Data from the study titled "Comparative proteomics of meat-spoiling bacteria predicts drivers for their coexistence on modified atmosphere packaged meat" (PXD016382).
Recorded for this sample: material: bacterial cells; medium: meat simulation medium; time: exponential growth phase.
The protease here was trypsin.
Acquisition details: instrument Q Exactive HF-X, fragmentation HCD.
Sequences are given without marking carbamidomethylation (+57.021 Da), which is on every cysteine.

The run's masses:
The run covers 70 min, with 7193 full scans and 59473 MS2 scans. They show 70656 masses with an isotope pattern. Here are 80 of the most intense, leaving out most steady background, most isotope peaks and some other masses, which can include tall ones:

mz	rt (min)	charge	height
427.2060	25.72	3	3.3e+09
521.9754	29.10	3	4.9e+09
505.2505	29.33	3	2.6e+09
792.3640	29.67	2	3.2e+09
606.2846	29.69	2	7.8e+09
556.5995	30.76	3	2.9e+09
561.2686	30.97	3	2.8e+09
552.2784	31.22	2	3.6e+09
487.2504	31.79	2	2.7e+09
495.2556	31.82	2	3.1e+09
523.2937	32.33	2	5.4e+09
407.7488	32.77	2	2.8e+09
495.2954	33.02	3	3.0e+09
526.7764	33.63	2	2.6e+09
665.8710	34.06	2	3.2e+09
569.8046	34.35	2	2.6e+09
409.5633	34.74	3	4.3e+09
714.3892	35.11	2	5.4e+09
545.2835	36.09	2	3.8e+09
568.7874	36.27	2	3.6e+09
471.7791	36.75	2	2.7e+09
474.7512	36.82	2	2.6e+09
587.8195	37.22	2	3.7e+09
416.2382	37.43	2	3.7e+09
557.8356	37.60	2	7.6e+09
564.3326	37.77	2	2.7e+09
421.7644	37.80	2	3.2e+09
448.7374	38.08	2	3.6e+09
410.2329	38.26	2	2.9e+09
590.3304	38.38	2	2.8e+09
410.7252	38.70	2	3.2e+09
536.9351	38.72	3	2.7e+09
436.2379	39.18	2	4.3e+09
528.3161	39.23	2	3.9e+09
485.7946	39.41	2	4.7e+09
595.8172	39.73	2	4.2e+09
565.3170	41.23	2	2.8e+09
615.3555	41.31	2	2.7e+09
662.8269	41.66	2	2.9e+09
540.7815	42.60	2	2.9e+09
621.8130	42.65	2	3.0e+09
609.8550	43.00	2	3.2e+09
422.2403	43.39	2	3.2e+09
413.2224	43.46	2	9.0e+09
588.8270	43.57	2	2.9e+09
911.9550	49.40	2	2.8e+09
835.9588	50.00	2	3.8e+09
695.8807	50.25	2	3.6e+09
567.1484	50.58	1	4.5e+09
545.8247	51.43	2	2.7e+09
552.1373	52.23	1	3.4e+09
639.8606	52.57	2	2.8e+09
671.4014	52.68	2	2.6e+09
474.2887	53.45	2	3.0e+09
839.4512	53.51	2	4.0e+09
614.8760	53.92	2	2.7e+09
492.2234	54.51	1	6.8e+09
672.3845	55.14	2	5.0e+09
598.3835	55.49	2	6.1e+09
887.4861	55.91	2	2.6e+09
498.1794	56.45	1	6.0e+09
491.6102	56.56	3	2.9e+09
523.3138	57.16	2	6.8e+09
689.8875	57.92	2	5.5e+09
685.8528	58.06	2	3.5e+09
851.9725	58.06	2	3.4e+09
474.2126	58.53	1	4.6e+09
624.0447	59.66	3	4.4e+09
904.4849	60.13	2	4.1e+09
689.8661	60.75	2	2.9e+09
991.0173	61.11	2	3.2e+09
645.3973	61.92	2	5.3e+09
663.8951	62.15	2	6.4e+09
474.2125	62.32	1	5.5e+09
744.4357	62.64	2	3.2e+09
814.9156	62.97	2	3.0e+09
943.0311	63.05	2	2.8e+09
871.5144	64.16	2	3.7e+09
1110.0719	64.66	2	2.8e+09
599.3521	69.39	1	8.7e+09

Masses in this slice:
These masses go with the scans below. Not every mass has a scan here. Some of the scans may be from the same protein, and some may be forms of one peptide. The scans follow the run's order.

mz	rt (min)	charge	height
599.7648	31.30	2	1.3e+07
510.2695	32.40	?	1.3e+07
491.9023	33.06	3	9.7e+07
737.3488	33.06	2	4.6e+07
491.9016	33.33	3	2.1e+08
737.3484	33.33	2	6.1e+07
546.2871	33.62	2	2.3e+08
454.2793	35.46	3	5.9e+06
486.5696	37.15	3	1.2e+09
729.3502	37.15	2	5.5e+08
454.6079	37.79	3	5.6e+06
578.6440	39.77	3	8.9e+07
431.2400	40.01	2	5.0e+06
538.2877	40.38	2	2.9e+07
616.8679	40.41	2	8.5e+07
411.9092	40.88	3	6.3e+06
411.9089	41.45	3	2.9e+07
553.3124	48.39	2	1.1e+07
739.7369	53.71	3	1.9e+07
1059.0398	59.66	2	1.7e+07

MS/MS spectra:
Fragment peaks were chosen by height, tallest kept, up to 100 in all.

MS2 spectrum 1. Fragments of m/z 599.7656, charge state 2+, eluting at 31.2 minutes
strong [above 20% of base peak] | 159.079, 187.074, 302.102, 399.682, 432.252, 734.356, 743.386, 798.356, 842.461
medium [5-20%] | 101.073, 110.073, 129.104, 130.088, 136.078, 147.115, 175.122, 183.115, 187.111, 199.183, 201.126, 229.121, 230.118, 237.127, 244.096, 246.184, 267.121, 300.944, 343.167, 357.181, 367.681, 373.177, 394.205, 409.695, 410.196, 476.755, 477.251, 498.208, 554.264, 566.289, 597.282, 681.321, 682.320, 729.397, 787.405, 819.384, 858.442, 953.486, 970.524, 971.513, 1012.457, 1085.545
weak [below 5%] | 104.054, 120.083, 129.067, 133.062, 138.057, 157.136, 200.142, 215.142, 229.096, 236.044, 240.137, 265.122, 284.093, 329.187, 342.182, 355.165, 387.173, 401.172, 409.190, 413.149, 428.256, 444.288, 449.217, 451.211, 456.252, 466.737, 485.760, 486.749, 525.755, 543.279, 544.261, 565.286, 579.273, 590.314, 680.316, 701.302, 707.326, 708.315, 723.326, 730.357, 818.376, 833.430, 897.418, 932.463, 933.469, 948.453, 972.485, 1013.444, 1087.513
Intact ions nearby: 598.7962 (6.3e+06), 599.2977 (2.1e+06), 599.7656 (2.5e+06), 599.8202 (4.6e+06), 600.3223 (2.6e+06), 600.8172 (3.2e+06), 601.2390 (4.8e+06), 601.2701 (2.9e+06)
Identified fragments: y(1) at 175.122 | y(4) at 554.264 | y(5) at 701.302 | y(6) at 798.356 | y(6)++ at 399.682 | y(7) at 897.418 | y(7)++ at 449.217 | y(8) at 1012.457 | b(2) at 187.074 | b(3) at 302.102 | b(4) at 401.172 | y(6)-CH4SO at 734.356 | y(6)-CH4SO++ at 367.681 | y(7)-CH4SO at 833.430 | y(8)-CH4SO at 948.453 | b(3)-H2O at 284.093 | a(2) at 159.079 | a(4) at 373.177 | M immonium at 104.054 | Y immonium at 136.078
First choice: DADVPM[+15.9949]TYDR 99%
Protein: Arginine deiminase (arcA, A0AAW8RAT9)

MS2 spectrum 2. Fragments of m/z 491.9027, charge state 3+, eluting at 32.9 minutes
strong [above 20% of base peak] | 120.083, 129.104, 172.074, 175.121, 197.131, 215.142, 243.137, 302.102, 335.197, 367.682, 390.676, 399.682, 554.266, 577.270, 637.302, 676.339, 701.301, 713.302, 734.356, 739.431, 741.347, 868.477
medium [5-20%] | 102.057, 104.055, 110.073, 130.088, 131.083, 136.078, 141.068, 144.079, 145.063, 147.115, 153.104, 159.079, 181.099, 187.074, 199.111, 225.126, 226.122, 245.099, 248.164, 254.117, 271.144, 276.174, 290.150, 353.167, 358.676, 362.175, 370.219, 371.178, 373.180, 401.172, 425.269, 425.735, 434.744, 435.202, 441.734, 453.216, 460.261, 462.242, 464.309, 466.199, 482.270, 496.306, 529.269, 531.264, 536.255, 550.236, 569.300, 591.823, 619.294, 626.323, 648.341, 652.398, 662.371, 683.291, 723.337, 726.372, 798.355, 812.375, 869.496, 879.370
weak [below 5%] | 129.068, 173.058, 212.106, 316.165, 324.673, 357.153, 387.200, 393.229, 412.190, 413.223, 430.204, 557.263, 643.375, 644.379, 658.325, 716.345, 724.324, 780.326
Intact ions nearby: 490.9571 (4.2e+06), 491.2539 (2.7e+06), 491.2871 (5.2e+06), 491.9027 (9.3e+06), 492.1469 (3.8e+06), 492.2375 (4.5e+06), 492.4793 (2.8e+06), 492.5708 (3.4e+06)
Against scan 1, this peptide measures about 275.17 Da heavier. The peaks in common include that scan's y(1), y(4), y(5), y(6) and y(6)++. Shifted by that mass: that scan's b(2) to 462.242 (b(4) here), b(3) to 577.270 (b(5) here), b(4) to 676.339 (b(6) here).
Identified fragments: y(1) at 175.121 | y(2) at 290.150 | y(3) at 453.216 | y(4) at 554.266 | y(5) at 701.301 | y(6) at 798.355 | y(6)++ at 399.682 | b(2) at 276.174 | b(4) at 462.242 | b(5) at 577.270 | b(6) at 676.339 | b(7)++ at 387.200 | y(3)-H2O at 435.202 | y(4)-H2O at 536.255 | y(5)-CH4SO at 637.302 | y(5)-H2O at 683.291 | y(6)-CH4SO at 734.356 | y(6)-CH4SO++ at 367.682 | y(6)-H2O++ at 390.676 | b(6)-H2O at 658.325 | a(6) at 648.341 | internal-DAD at 302.102 | internal-DADV at 401.172 | M immonium at 104.055 | F immonium at 120.083 | Y immonium at 136.078
First choice: FKDADVPM[+15.9949]TYDR 99%
Protein: Arginine deiminase (arcA, A0AAW8RAT9)

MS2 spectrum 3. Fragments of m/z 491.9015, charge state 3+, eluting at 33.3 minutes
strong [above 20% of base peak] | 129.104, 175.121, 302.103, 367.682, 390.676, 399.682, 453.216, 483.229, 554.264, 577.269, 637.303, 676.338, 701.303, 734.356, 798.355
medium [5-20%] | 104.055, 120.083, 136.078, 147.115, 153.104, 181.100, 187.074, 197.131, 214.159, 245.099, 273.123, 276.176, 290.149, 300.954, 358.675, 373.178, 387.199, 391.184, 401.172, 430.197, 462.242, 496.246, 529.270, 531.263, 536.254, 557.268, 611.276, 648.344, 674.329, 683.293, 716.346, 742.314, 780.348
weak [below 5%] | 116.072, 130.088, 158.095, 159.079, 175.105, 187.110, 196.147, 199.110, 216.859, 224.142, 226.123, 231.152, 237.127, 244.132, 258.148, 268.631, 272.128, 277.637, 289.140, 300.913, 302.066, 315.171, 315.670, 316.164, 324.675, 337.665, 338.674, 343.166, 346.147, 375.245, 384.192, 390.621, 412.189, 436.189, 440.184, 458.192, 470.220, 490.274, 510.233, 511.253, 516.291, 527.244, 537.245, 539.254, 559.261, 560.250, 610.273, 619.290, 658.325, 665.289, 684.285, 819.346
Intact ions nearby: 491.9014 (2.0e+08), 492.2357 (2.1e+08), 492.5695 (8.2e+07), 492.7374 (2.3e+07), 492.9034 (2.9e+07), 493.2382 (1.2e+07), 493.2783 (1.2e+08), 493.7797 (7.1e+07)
The same precursor as scan 2 and at about the same time. Shared peaks include that scan's b(7)++, y(1), y(2), y(3), y(4), y(5), y(6) and y(6)++.
Identified fragments: y(1) at 175.121 | y(2) at 290.149 | y(3) at 453.216 | y(4) at 554.264 | y(4)++ at 277.637 | y(5) at 701.303 | y(6) at 798.355 | y(6)++ at 399.682 | b(2) at 276.176 | b(4) at 462.242 | b(5) at 577.269 | b(5)++ at 289.140 | b(6) at 676.338 | b(6)++ at 338.674 | b(7)++ at 387.199 | y(1)-NH3 at 158.095 | y(2)-NH3 at 273.123 | y(3)-NH3 at 436.189 | y(4)-H2O at 536.254 | y(4)-H2O++ at 268.631 | y(5)-CH4SO at 637.303 | y(5)-H2O at 683.293 | y(6)-CH4SO at 734.356 | y(6)-H2O at 780.348 | y(6)-CH4SO++ at 367.682 | y(6)-H2O++ at 390.676 | b(5)-H2O at 559.261 | b(6)-H2O at 658.325 | a(6) at 648.344 | internal-DA-CO at 159.079 | internal-DA at 187.074 | internal-VP at 197.131 | internal-KD at 244.132 | internal-PM[+15.9949] at 245.099 | internal-DAD at 302.103 | internal-KDA at 315.171 | internal-PM[+15.9949]T at 346.147 | internal-DADV at 401.172 | internal-KDAD at 430.197 | M immonium at 104.055 | F immonium at 120.083 | Y immonium at 136.078
First choice: FKDADVPM[+15.9949]TYDR 95%
Protein: Arginine deiminase (arcA, A0AAW8RAT9)

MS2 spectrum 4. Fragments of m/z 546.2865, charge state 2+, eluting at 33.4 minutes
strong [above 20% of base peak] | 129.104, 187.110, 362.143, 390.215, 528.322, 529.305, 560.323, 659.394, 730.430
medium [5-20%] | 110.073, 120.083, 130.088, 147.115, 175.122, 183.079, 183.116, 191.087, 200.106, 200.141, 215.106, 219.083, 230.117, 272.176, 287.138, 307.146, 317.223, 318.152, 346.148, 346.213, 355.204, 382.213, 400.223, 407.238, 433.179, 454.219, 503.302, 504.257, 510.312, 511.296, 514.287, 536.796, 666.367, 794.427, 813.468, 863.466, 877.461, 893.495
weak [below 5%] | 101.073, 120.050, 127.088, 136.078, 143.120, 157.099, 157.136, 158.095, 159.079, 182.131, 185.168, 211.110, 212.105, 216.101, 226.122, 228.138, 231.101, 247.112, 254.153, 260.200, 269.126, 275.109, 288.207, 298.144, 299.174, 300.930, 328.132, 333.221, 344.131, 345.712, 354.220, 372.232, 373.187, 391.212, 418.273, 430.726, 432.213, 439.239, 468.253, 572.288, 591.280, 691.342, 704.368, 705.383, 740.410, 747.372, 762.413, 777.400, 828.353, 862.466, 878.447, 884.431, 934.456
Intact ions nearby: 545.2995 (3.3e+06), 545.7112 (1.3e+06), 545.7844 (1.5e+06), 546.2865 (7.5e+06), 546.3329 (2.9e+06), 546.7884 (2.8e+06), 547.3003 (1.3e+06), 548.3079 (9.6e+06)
Identified fragments: y(1) at 175.122 | y(3) at 390.215 | y(4) at 503.302 | y(5) at 560.323 | y(6) at 659.394 | y(7) at 730.430 | y(8) at 877.461 | y(8)++ at 439.239 | b(2) at 215.106 | b(3) at 362.143 | b(4) at 433.179 | y(1)-NH3 at 158.095 | y(3)-NH3 at 373.187 | y(8)-CH4SO at 813.468 | y(8)-CH4SO++ at 407.238 | y(8)-NH3++ at 430.726 | b(3)-CH4SO at 298.144 | b(3)-H2O at 344.131 | b(5)-CH4SO at 468.253 | a(2) at 187.110 | prec-CH4SO++ at 514.287 | internal-AVG at 228.138 | internal-VM[+15.9949]A at 318.152 | Q immonium at 101.073
First choice: DVM[+15.9949]AVGISQR 99%
Protein: Arginine deiminase (arcA, A0AAW8RAT9)
Probable co-eluting peptide: AQVQYIGTGR, charge 2, m/z 546.80; its peaks: b(2) at 200.106 | b(3) at 299.174 | y(6) at 666.367 | y(7) at 794.427 | y(8) at 893.495

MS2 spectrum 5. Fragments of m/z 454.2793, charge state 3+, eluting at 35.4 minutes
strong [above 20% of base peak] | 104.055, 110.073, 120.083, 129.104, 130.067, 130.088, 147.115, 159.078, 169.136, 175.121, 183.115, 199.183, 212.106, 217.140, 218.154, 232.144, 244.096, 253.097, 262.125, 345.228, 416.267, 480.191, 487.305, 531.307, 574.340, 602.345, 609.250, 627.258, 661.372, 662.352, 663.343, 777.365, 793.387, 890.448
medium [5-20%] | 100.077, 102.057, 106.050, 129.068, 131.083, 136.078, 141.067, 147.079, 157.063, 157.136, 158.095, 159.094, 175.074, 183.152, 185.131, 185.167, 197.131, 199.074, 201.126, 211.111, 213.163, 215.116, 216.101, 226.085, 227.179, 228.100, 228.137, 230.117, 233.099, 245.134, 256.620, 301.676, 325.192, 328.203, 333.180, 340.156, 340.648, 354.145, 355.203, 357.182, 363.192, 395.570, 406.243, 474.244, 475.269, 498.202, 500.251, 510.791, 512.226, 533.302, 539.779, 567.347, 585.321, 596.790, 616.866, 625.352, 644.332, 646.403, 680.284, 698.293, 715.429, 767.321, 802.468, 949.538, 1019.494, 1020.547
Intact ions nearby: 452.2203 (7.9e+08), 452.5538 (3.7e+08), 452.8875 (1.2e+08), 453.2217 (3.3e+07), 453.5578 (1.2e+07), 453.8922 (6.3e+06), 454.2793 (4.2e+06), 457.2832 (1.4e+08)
Identified fragments: y(1) at 147.115 | y(4) at 531.307 | y(5) at 602.345 | y(5)++ at 301.676 | y(6) at 715.429 | y(7) at 802.468 | y(8) at 949.538 | y(8)++ at 475.269 | y(9)++ at 510.791 | y(11)++ at 616.866 | b(6) at 646.403 | y(1)-H2O at 129.104 | y(1)-NH3 at 130.088 | y(5)-NH3 at 585.321 | F immonium at 120.083
First choice: KVLAFSIANNRK 90%
Protein: Arginine deiminase (arcA, A0AAW8RAT9)
Probable co-eluting peptide: ILNELNYHSEK, charge 3, m/z 453.91; its peaks: b(2) at 227.179 | y(3) at 363.192 | y(4) at 500.251 | y(6) at 777.365 | y(7) at 890.448 | y(8) at 1019.494

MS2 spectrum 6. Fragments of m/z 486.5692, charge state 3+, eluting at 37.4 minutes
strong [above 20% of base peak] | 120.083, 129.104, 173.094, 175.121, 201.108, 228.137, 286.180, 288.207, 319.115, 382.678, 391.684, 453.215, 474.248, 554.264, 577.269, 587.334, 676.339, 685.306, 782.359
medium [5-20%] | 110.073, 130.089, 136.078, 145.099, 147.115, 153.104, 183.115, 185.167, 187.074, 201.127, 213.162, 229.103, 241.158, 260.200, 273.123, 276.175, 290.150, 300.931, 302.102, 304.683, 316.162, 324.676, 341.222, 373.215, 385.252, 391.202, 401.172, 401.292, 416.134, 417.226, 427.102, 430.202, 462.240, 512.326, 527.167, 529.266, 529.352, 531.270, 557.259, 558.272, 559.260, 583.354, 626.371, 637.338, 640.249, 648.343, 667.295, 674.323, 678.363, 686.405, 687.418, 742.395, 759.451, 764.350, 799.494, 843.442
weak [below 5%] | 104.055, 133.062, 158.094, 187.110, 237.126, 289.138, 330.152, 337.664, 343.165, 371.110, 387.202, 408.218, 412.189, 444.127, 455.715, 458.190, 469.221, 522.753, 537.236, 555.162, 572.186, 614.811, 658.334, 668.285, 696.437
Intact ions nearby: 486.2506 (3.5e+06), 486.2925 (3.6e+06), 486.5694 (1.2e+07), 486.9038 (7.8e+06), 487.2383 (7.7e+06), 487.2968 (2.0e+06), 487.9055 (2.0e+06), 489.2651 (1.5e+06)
Against scan 3, this peptide measures about 16.00 Da lighter. Shared peaks include that scan's b(5), b(5)++, b(6), b(7)++, y(1), y(2), y(3) and y(4). Shifted by that mass, divided by the ion's charge: scan 3's y(5) to 685.306, y(6) to 782.359, y(6)++ to 391.684.
Identified fragments: y(1) at 175.121 | y(2) at 290.150 | y(3) at 453.215 | y(4) at 554.264 | y(5) at 685.306 | y(6) at 782.359 | y(6)++ at 391.684 | b(2) at 276.175 | b(3) at 391.202 | b(4) at 462.240 | b(5) at 577.269 | b(5)++ at 289.138 | b(6) at 676.339 | b(7)++ at 387.202 | y(1)-NH3 at 158.094 | y(2)-NH3 at 273.123 | y(4)-NH3 at 537.236 | y(5)-H2O at 667.295 | y(5)-NH3 at 668.285 | y(6)-H2O at 764.350 | y(6)-H2O++ at 382.678 | b(5)-H2O at 559.260 | b(6)-H2O at 658.334 | a(6) at 648.343 | internal-DA at 187.074 | internal-PM-CO at 201.108 | internal-PM at 229.103 | internal-DAD at 302.102 | internal-PMT at 330.152 | internal-DADV at 401.172 | internal-KDAD at 430.202 | M immonium at 104.055 | F immonium at 120.083 | Y immonium at 136.078
First choice: FKDADVPMTYDR 98%
Protein: Arginine deiminase (arcA, A0AAW8RAT9)

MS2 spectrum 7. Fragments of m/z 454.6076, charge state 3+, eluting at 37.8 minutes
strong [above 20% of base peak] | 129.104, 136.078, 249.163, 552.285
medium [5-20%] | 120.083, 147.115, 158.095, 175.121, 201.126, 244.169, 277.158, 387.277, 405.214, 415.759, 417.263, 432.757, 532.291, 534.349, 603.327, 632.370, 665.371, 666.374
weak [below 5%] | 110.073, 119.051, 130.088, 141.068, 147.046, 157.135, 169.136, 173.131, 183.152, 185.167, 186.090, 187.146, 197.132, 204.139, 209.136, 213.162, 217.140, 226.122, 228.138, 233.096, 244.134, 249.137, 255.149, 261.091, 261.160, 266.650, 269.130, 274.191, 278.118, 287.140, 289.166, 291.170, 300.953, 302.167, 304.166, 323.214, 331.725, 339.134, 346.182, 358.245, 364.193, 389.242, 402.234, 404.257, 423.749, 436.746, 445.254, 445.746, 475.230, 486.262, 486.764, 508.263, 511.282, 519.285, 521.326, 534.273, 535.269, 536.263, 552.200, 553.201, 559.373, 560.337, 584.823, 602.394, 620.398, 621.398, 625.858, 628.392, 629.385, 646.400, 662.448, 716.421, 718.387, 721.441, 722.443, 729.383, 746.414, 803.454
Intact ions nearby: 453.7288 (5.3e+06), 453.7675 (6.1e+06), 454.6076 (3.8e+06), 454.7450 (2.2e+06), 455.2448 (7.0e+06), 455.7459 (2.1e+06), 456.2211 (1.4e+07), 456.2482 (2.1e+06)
Relative to scan 5, this peptide measures about 0.98 Da heavier. Recurring here: that scan's b(6) and y(1). Shifted by that mass, divided by the ion's charge: that scan's y(4) to 532.291, y(5) to 603.327, y(5)++ to 302.167, y(6) to 716.421, y(7) to 803.454.
Identified fragments: y(1) at 147.115 | y(3) at 417.263 | y(3)++ at 209.136 | y(4) at 532.291 | y(4)++ at 266.650 | y(5) at 603.327 | y(5)++ at 302.167 | y(6) at 716.421 | y(7) at 803.454 | y(7)++ at 402.234 | y(9)++ at 511.282 | b(5) at 559.373 | b(6) at 646.400 | b(8)++ at 415.759 | y(1)-H2O at 129.104 | y(1)-NH3 at 130.088 | b(6)-H2O at 628.392 | F immonium at 120.083
First choice: KVLAFSIAN[+0.9840]NRK 65%
Protein: Arginine deiminase (arcA, A0AAW8RAT9), if the peptide is right

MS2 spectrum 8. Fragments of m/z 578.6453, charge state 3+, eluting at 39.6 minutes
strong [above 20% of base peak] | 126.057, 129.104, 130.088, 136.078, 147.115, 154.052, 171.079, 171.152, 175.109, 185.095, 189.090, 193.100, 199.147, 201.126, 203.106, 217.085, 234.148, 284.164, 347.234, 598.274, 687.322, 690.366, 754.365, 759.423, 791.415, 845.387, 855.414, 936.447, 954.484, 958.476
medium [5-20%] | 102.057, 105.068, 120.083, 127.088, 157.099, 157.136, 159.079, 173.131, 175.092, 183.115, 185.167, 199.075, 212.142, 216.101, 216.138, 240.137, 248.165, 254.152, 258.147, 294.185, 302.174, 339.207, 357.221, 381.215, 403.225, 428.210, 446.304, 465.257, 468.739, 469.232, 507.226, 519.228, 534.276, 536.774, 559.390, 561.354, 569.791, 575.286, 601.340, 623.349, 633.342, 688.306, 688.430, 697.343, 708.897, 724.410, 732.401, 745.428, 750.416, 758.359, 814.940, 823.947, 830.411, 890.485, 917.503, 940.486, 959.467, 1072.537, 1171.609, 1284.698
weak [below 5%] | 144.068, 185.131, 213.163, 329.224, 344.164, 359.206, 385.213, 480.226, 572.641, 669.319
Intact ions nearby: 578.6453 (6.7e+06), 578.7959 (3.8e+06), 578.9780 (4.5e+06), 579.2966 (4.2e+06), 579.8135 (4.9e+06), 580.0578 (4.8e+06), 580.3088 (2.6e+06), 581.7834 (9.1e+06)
Identified fragments: y(1) at 147.115 | y(2) at 234.148 | y(3) at 347.234 | y(4) at 446.304 | y(5) at 559.390 | y(6) at 688.430 | y(9) at 917.503 | y(13)++ at 708.897 | y(14)++ at 759.423 | y(15)++ at 823.947 | b(2) at 217.085 | b(5) at 575.286 | y(1)-H2O at 129.104 | y(1)-NH3 at 130.088 | y(2)-H2O at 216.138 | y(3)-H2O at 329.224 | y(14)-H2O++ at 750.416 | y(15)-H2O++ at 814.940 | b(2)-H2O at 199.075 | a(2) at 189.090 | prec-H2O+++ at 572.641 | internal-TTR at 359.206 | E immonium at 102.057
First choice: SETTRIEGGDELVLSK 99%
Protein: Arginine deiminase (arcA, A0AAW8RAT9)

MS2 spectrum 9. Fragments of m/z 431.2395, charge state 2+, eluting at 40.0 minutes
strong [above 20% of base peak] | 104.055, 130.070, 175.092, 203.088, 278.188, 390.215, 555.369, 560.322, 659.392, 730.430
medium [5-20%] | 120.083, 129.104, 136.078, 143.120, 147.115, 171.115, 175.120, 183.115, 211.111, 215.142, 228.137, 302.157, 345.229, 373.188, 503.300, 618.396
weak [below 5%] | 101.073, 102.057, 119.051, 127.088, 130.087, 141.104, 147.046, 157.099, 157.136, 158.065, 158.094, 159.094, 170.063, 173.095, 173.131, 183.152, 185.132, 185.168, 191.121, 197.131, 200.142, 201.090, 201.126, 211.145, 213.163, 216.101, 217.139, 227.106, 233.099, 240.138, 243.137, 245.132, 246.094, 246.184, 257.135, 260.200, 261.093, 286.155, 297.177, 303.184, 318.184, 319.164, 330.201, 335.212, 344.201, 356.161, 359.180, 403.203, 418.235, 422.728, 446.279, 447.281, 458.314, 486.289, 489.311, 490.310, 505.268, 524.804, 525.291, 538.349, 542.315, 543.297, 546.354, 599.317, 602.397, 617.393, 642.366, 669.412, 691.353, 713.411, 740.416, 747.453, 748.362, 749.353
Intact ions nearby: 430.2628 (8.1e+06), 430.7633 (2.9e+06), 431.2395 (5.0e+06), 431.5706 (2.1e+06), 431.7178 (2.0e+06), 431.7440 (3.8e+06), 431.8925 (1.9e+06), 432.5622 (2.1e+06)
Against scan 4, this peptide measures about 230.09 Da lighter. Shared peaks include scan 4's y(1), y(3), y(4), y(5), y(6) and y(7). Moved by the same mass: scan 4's b(4) to 203.088 (b(2) here).
Identified fragments: y(1) at 175.120 | y(2) at 303.184 | y(3) at 390.215 | y(4) at 503.300 | y(5) at 560.322 | y(6) at 659.392 | y(6)++ at 330.201 | y(7) at 730.430 | b(2) at 203.088 | b(3) at 302.157 | b(4) at 359.180 | y(1)-NH3 at 158.094 | y(2)-NH3 at 286.155 | y(3)-NH3 at 373.188 | y(5)-H2O at 542.315 | y(5)-NH3 at 543.297 | y(6)-NH3 at 642.366 | a(2) at 175.092 | prec-NH3++ at 422.728 | internal-VG-CO at 129.104 | internal-AV-CO at 143.120 | internal-VG at 157.099 | internal-AV at 171.115 | internal-IS-CO at 173.131 | internal-IS-H2O at 183.115 | internal-IS at 201.126 | internal-SQ at 216.101 | internal-AVG at 228.137 | Q immonium at 101.073 | M immonium at 104.055
First choice: MAVGISQR 99%
Protein: Arginine deiminase (arcA, A0AAW8RAT9)

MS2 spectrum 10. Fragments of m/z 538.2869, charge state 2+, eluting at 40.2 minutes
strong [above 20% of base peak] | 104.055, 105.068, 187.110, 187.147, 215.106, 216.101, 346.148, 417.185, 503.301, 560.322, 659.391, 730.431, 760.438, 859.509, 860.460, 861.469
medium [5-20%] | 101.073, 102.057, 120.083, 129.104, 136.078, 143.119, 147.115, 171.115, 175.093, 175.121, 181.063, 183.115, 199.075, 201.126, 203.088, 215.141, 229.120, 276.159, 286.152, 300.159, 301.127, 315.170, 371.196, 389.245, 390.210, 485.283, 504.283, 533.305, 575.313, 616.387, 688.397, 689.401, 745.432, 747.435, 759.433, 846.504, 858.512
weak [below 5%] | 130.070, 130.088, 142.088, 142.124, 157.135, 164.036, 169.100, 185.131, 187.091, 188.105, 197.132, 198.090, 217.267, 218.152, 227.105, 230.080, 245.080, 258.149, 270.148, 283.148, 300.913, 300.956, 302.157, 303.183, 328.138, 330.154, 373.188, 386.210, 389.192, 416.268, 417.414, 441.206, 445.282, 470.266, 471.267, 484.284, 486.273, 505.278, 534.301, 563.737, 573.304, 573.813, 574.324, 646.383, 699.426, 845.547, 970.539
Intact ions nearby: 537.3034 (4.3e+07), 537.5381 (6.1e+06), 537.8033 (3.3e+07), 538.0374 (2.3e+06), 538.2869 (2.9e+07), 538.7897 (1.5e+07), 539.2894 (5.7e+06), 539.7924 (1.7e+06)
Against scan 4, the neutral mass is about 16.00 Da lighter. Shared peaks include scan 4's b(2), y(1), y(4), y(5), y(6) and y(7). Shifted by that mass: scan 4's b(3) to 346.148, b(4) to 417.185, y(8) to 861.469.
Identified fragments: y(1) at 175.121 | y(2) at 303.183 | y(4) at 503.301 | y(5) at 560.322 | y(6) at 659.391 | y(7) at 730.431 | y(8) at 861.469 | b(2) at 215.106 | b(3) at 346.148 | b(4) at 417.185 | y(2)-NH3 at 286.152 | y(3)-NH3 at 373.188 | y(4)-NH3 at 486.273 | b(3)-H2O at 328.138 | a(2) at 187.110 | a(4) at 389.192 | internal-AV-CO at 143.119 | internal-AV at 171.115 | internal-MA-CO at 175.093 | internal-IS-H2O at 183.115 | internal-SQ-CO at 188.105 | internal-SQ-H2O at 198.090 | internal-IS at 201.126 | internal-MA at 203.088 | internal-SQ at 216.101 | internal-GIS at 258.149 | internal-VMA at 302.157 | internal-GISQ at 386.210 | Q immonium at 101.073 | M immonium at 104.055
First choice: DVMAVGISQR 90%
Protein: Arginine deiminase (arcA, A0AAW8RAT9)

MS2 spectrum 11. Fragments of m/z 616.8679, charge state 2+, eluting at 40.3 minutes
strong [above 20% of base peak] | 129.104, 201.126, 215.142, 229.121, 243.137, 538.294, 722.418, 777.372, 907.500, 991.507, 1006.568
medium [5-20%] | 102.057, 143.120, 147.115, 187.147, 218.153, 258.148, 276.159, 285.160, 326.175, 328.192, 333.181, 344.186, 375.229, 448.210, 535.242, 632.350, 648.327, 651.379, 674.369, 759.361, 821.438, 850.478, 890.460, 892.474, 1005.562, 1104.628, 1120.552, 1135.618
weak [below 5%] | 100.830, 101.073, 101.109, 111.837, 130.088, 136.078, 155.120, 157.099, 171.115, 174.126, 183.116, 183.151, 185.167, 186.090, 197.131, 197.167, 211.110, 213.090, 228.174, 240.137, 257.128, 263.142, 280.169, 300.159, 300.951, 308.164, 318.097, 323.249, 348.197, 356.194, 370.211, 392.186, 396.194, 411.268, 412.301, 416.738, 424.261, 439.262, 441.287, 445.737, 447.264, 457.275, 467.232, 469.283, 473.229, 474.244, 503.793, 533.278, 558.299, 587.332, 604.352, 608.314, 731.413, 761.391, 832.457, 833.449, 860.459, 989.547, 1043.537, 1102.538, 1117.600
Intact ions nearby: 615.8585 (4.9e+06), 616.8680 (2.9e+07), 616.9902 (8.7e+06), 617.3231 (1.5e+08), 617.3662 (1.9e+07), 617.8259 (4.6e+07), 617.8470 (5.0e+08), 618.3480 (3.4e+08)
Compared with scan 5, the neutral mass is about 128.09 Da lighter. Moved by the same mass: scan 5's y(5) to 474.244 (y(4) here), y(6) to 587.332 (y(5) here), y(7) to 674.369 (y(6) here), y(8) to 821.438 (y(7) here).
Identified fragments: y(4) at 474.244 | y(5) at 587.332 | y(6) at 674.369 | y(7) at 821.438 | y(8) at 892.474 | y(9) at 1005.562 | y(10) at 1104.628 | b(2) at 228.174 | b(4) at 412.301 | b(3)-H2O at 323.249 | a(1) at 101.109
First choice: KVLAFSIANNR 90%
Protein: Arginine deiminase (arcA, A0AAW8RAT9)
Probable co-eluting peptide: IETIEISDDAK, charge 2, m/z 617.33; its peaks: y(1) at 147.115 | y(2) at 218.153 | b(2) at 243.137 | y(3) at 333.181 | b(3) at 344.186 | y(4) at 448.210 | b(4) at 457.275 | y(5) at 535.242 | y(6) at 648.327 | y(7) at 777.372 | y(8) at 890.460 | y(9) at 991.507 | y(10) at 1120.552

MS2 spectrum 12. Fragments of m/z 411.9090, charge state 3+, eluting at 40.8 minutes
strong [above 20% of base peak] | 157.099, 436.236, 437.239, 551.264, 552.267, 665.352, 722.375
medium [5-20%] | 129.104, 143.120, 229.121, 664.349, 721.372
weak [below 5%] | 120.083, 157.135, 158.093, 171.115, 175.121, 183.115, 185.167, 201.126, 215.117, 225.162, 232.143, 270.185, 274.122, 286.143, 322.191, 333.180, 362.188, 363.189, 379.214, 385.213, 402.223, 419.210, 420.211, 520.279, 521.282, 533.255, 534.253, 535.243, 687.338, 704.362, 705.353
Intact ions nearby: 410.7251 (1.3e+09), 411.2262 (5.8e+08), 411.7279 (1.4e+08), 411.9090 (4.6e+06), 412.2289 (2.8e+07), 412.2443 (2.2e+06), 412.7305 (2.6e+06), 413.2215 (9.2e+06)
Identified fragments: no assignments
First choice: not identified

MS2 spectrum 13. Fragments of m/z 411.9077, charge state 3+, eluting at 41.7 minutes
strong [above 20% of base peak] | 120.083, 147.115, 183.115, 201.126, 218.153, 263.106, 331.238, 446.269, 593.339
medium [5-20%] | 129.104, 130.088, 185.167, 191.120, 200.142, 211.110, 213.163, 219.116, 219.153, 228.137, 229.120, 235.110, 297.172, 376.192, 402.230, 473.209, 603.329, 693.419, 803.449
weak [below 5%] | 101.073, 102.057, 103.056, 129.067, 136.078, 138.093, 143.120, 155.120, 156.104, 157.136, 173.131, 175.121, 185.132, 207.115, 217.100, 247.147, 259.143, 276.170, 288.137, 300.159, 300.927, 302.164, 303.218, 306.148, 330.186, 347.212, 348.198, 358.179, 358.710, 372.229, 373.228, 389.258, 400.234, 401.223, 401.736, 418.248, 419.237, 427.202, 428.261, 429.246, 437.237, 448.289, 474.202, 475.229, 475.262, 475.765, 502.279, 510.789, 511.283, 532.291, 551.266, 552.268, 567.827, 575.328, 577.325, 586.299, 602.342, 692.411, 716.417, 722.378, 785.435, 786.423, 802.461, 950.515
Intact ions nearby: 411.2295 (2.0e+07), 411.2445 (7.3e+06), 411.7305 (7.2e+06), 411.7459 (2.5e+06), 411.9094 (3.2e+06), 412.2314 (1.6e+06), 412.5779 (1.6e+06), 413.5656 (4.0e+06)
Identified fragments: y(1) at 147.115 | y(2) at 303.218 | y(3) at 418.248 | y(4) at 532.291 | y(5) at 603.329 | y(5)++ at 302.164 | y(6) at 716.417 | y(6)++ at 358.710 | y(7) at 803.449 | y(7)++ at 402.230 | y(8) at 950.515 | y(8)++ at 475.765 | y(9)++ at 511.283 | y(10)++ at 567.827 | b(2) at 213.163 | y(1)-H2O at 129.104 | y(1)-NH3 at 130.088 | y(3)-H2O at 400.234 | y(3)-NH3 at 401.223 | y(5)-NH3 at 586.299 | y(7)-H2O at 785.435 | y(7)-NH3 at 786.423 | y(9)-H2O++ at 502.279 | a(2) at 185.167 | internal-AFS-H2O at 288.137 | internal-AFS at 306.148 | internal-FSI-H2O at 330.186 | internal-FSI at 348.198 | internal-LAFS at 419.237 | F immonium at 120.083
First choice: VLAFSIANN[+0.9840]RK 95%
Protein: Arginine deiminase (arcA, A0AAW8RAT9)

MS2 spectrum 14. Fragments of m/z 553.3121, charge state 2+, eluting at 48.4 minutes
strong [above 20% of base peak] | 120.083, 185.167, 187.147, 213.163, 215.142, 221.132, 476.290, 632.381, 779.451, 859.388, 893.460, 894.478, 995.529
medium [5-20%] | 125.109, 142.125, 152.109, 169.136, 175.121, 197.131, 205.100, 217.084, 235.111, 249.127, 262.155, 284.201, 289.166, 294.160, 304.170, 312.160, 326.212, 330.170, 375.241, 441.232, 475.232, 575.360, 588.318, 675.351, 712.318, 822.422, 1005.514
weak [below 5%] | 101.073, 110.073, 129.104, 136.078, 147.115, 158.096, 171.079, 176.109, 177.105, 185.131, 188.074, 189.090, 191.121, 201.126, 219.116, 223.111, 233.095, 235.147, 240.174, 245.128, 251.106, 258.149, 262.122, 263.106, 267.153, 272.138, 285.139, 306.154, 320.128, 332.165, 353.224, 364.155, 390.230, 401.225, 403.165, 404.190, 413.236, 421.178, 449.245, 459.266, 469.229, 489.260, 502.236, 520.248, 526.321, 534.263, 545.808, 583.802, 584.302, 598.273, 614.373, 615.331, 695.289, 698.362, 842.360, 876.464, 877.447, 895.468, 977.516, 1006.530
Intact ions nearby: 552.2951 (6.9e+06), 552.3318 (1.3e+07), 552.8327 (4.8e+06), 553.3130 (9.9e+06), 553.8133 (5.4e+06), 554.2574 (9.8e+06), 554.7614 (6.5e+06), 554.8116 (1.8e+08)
Against scan 13, this peptide measures about 128.09 Da lighter. Shared peaks include scan 13's b(2). Moved by the same mass: scan 13's y(2) to 175.121 (y(1) here), y(4) to 404.190 (y(3) here), y(5) to 475.232 (y(4) here), y(6) to 588.318 (y(5) here), y(7) to 675.351 (y(6) here).
Identified fragments: y(1) at 175.121 | y(2) at 289.166 | y(3) at 404.190 | y(4) at 475.232 | y(5) at 588.318 | y(6) at 675.351 | y(7) at 822.422 | y(8) at 893.460 | b(2) at 213.163 | b(3) at 284.201 | y(1)-NH3 at 158.096 | y(2)-NH3 at 272.138 | a(2) at 185.167 | F immonium at 120.083
First choice: VLAFSIAN[+0.9840]NR 98%
Protein: Arginine deiminase (arcA, A0AAW8RAT9)

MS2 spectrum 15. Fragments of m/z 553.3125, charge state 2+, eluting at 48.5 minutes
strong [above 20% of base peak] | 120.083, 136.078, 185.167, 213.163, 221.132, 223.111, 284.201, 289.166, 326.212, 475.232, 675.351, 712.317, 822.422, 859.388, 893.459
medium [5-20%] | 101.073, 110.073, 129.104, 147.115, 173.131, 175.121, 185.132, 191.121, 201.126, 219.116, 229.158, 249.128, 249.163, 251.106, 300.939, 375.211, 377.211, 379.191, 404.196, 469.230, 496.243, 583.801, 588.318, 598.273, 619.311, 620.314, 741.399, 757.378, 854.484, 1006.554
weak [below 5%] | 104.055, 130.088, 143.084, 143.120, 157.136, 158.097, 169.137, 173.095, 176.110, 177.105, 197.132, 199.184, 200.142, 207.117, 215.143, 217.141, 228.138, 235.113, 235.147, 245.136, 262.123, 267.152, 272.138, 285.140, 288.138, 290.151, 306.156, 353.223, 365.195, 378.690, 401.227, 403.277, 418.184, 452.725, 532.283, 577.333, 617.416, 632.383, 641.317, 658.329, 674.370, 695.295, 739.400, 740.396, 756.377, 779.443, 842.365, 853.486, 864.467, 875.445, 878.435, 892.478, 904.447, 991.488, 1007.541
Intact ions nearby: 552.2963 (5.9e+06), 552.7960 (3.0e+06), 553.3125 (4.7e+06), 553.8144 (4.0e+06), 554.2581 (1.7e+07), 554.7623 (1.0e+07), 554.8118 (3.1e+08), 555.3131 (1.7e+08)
The same precursor as scan 14 and at about the same time. Recurring here: scan 14's y(1), y(2), y(3), y(4), y(5), y(6), y(7) and y(8).
Identified fragments: y(1) at 175.121 | y(2) at 289.166 | y(3) at 404.196 | y(4) at 475.232 | y(5) at 588.318 | y(6) at 675.351 | y(7) at 822.422 | y(8) at 893.459 | y(9) at 1006.554 | b(2) at 213.163 | b(3) at 284.201 | y(1)-NH3 at 158.097 | y(2)-NH3 at 272.138 | y(6)-NH3 at 658.329 | y(8)-H2O at 875.445 | a(2) at 185.167 | internal-LA-CO at 157.136 | internal-SI-CO at 173.131 | internal-LA at 185.132 | internal-AF-CO at 191.121 | internal-SI at 201.126 | internal-FS-CO at 207.117 | internal-AF at 219.116 | internal-FS at 235.113 | F immonium at 120.083
First choice: VLAFSIAN[+0.9840]NR 95%
Protein: Arginine deiminase (arcA, A0AAW8RAT9)

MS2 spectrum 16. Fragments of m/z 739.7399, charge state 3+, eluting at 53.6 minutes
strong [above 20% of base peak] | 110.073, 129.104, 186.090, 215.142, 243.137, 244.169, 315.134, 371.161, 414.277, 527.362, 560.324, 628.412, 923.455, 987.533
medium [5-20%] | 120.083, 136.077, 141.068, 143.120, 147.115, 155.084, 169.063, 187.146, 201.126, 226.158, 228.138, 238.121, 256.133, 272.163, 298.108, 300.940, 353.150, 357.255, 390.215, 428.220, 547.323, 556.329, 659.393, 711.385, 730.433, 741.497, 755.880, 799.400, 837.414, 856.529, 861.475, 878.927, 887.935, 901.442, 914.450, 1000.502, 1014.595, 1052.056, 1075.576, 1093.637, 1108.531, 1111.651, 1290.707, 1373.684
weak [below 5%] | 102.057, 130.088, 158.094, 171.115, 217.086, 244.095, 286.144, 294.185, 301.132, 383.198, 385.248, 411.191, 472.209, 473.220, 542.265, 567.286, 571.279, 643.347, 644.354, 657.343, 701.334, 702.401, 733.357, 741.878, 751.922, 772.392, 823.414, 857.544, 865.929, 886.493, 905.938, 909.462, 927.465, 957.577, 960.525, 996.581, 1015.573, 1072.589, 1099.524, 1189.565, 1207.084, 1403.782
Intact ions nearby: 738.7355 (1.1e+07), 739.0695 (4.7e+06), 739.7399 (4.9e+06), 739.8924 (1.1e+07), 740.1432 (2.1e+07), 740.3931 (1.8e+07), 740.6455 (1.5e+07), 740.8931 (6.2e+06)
Identified fragments: y(3) at 390.215 | y(5) at 560.324 | y(6) at 659.393 | y(7) at 730.433 | y(8) at 861.475 | y(9) at 960.525 | y(10) at 1075.576 | y(12) at 1290.707 | y(13) at 1403.782 | y(13)++ at 702.401 | y(14)++ at 751.922 | y(19)++ at 987.533 | y(20)++ at 1052.056 | b(2) at 243.137 | b(5) at 472.209 | y(1)-NH3 at 158.094 | a(2) at 215.142 | a(3) at 272.163 | E immonium at 102.057
First choice: IEGGDELVLSKDVMAVGISQR picked at isotope +1 99%
Protein: Arginine deiminase (arcA, A0AAW8RAT9)

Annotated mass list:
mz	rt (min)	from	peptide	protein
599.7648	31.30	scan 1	DADVPM[+15.9949]TYDR	arcA
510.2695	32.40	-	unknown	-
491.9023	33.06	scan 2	FKDADVPM[+15.9949]TYDR	arcA
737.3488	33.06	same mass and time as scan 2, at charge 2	FKDADVPM[+15.9949]TYDR	arcA
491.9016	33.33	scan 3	FKDADVPM[+15.9949]TYDR	arcA
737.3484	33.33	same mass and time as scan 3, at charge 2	FKDADVPM[+15.9949]TYDR	arcA
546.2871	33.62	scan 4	DVM[+15.9949]AVGISQR	arcA
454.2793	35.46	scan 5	KVLAFSIANNRK	arcA
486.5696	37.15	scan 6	FKDADVPMTYDR	arcA
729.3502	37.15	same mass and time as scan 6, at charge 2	FKDADVPMTYDR	arcA
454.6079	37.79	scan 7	KVLAFSIAN[+0.9840]NRK (uncertain)	arcA, if the peptide is right
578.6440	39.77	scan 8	SETTRIEGGDELVLSK	arcA
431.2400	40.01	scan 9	MAVGISQR	arcA
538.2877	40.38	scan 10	DVMAVGISQR	arcA
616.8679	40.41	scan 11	KVLAFSIANNR	arcA
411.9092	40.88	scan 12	unknown	-
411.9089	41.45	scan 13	VLAFSIANN[+0.9840]RK	arcA
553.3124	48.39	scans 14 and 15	VLAFSIAN[+0.9840]NR	arcA
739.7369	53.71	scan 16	IEGGDELVLSKDVMAVGISQR picked at isotope +1	arcA
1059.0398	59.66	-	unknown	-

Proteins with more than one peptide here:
- Scans 1, 2, 3, 4, 5, 6, 8, 9, 10, 11, 13, 14, 15 and 16: 10 peptides of Arginine deiminase (arcA, A0AAW8RAT9). These scans cover residues 200-237 and 259-270 of its 412 residues. Scan 7 may belong here too.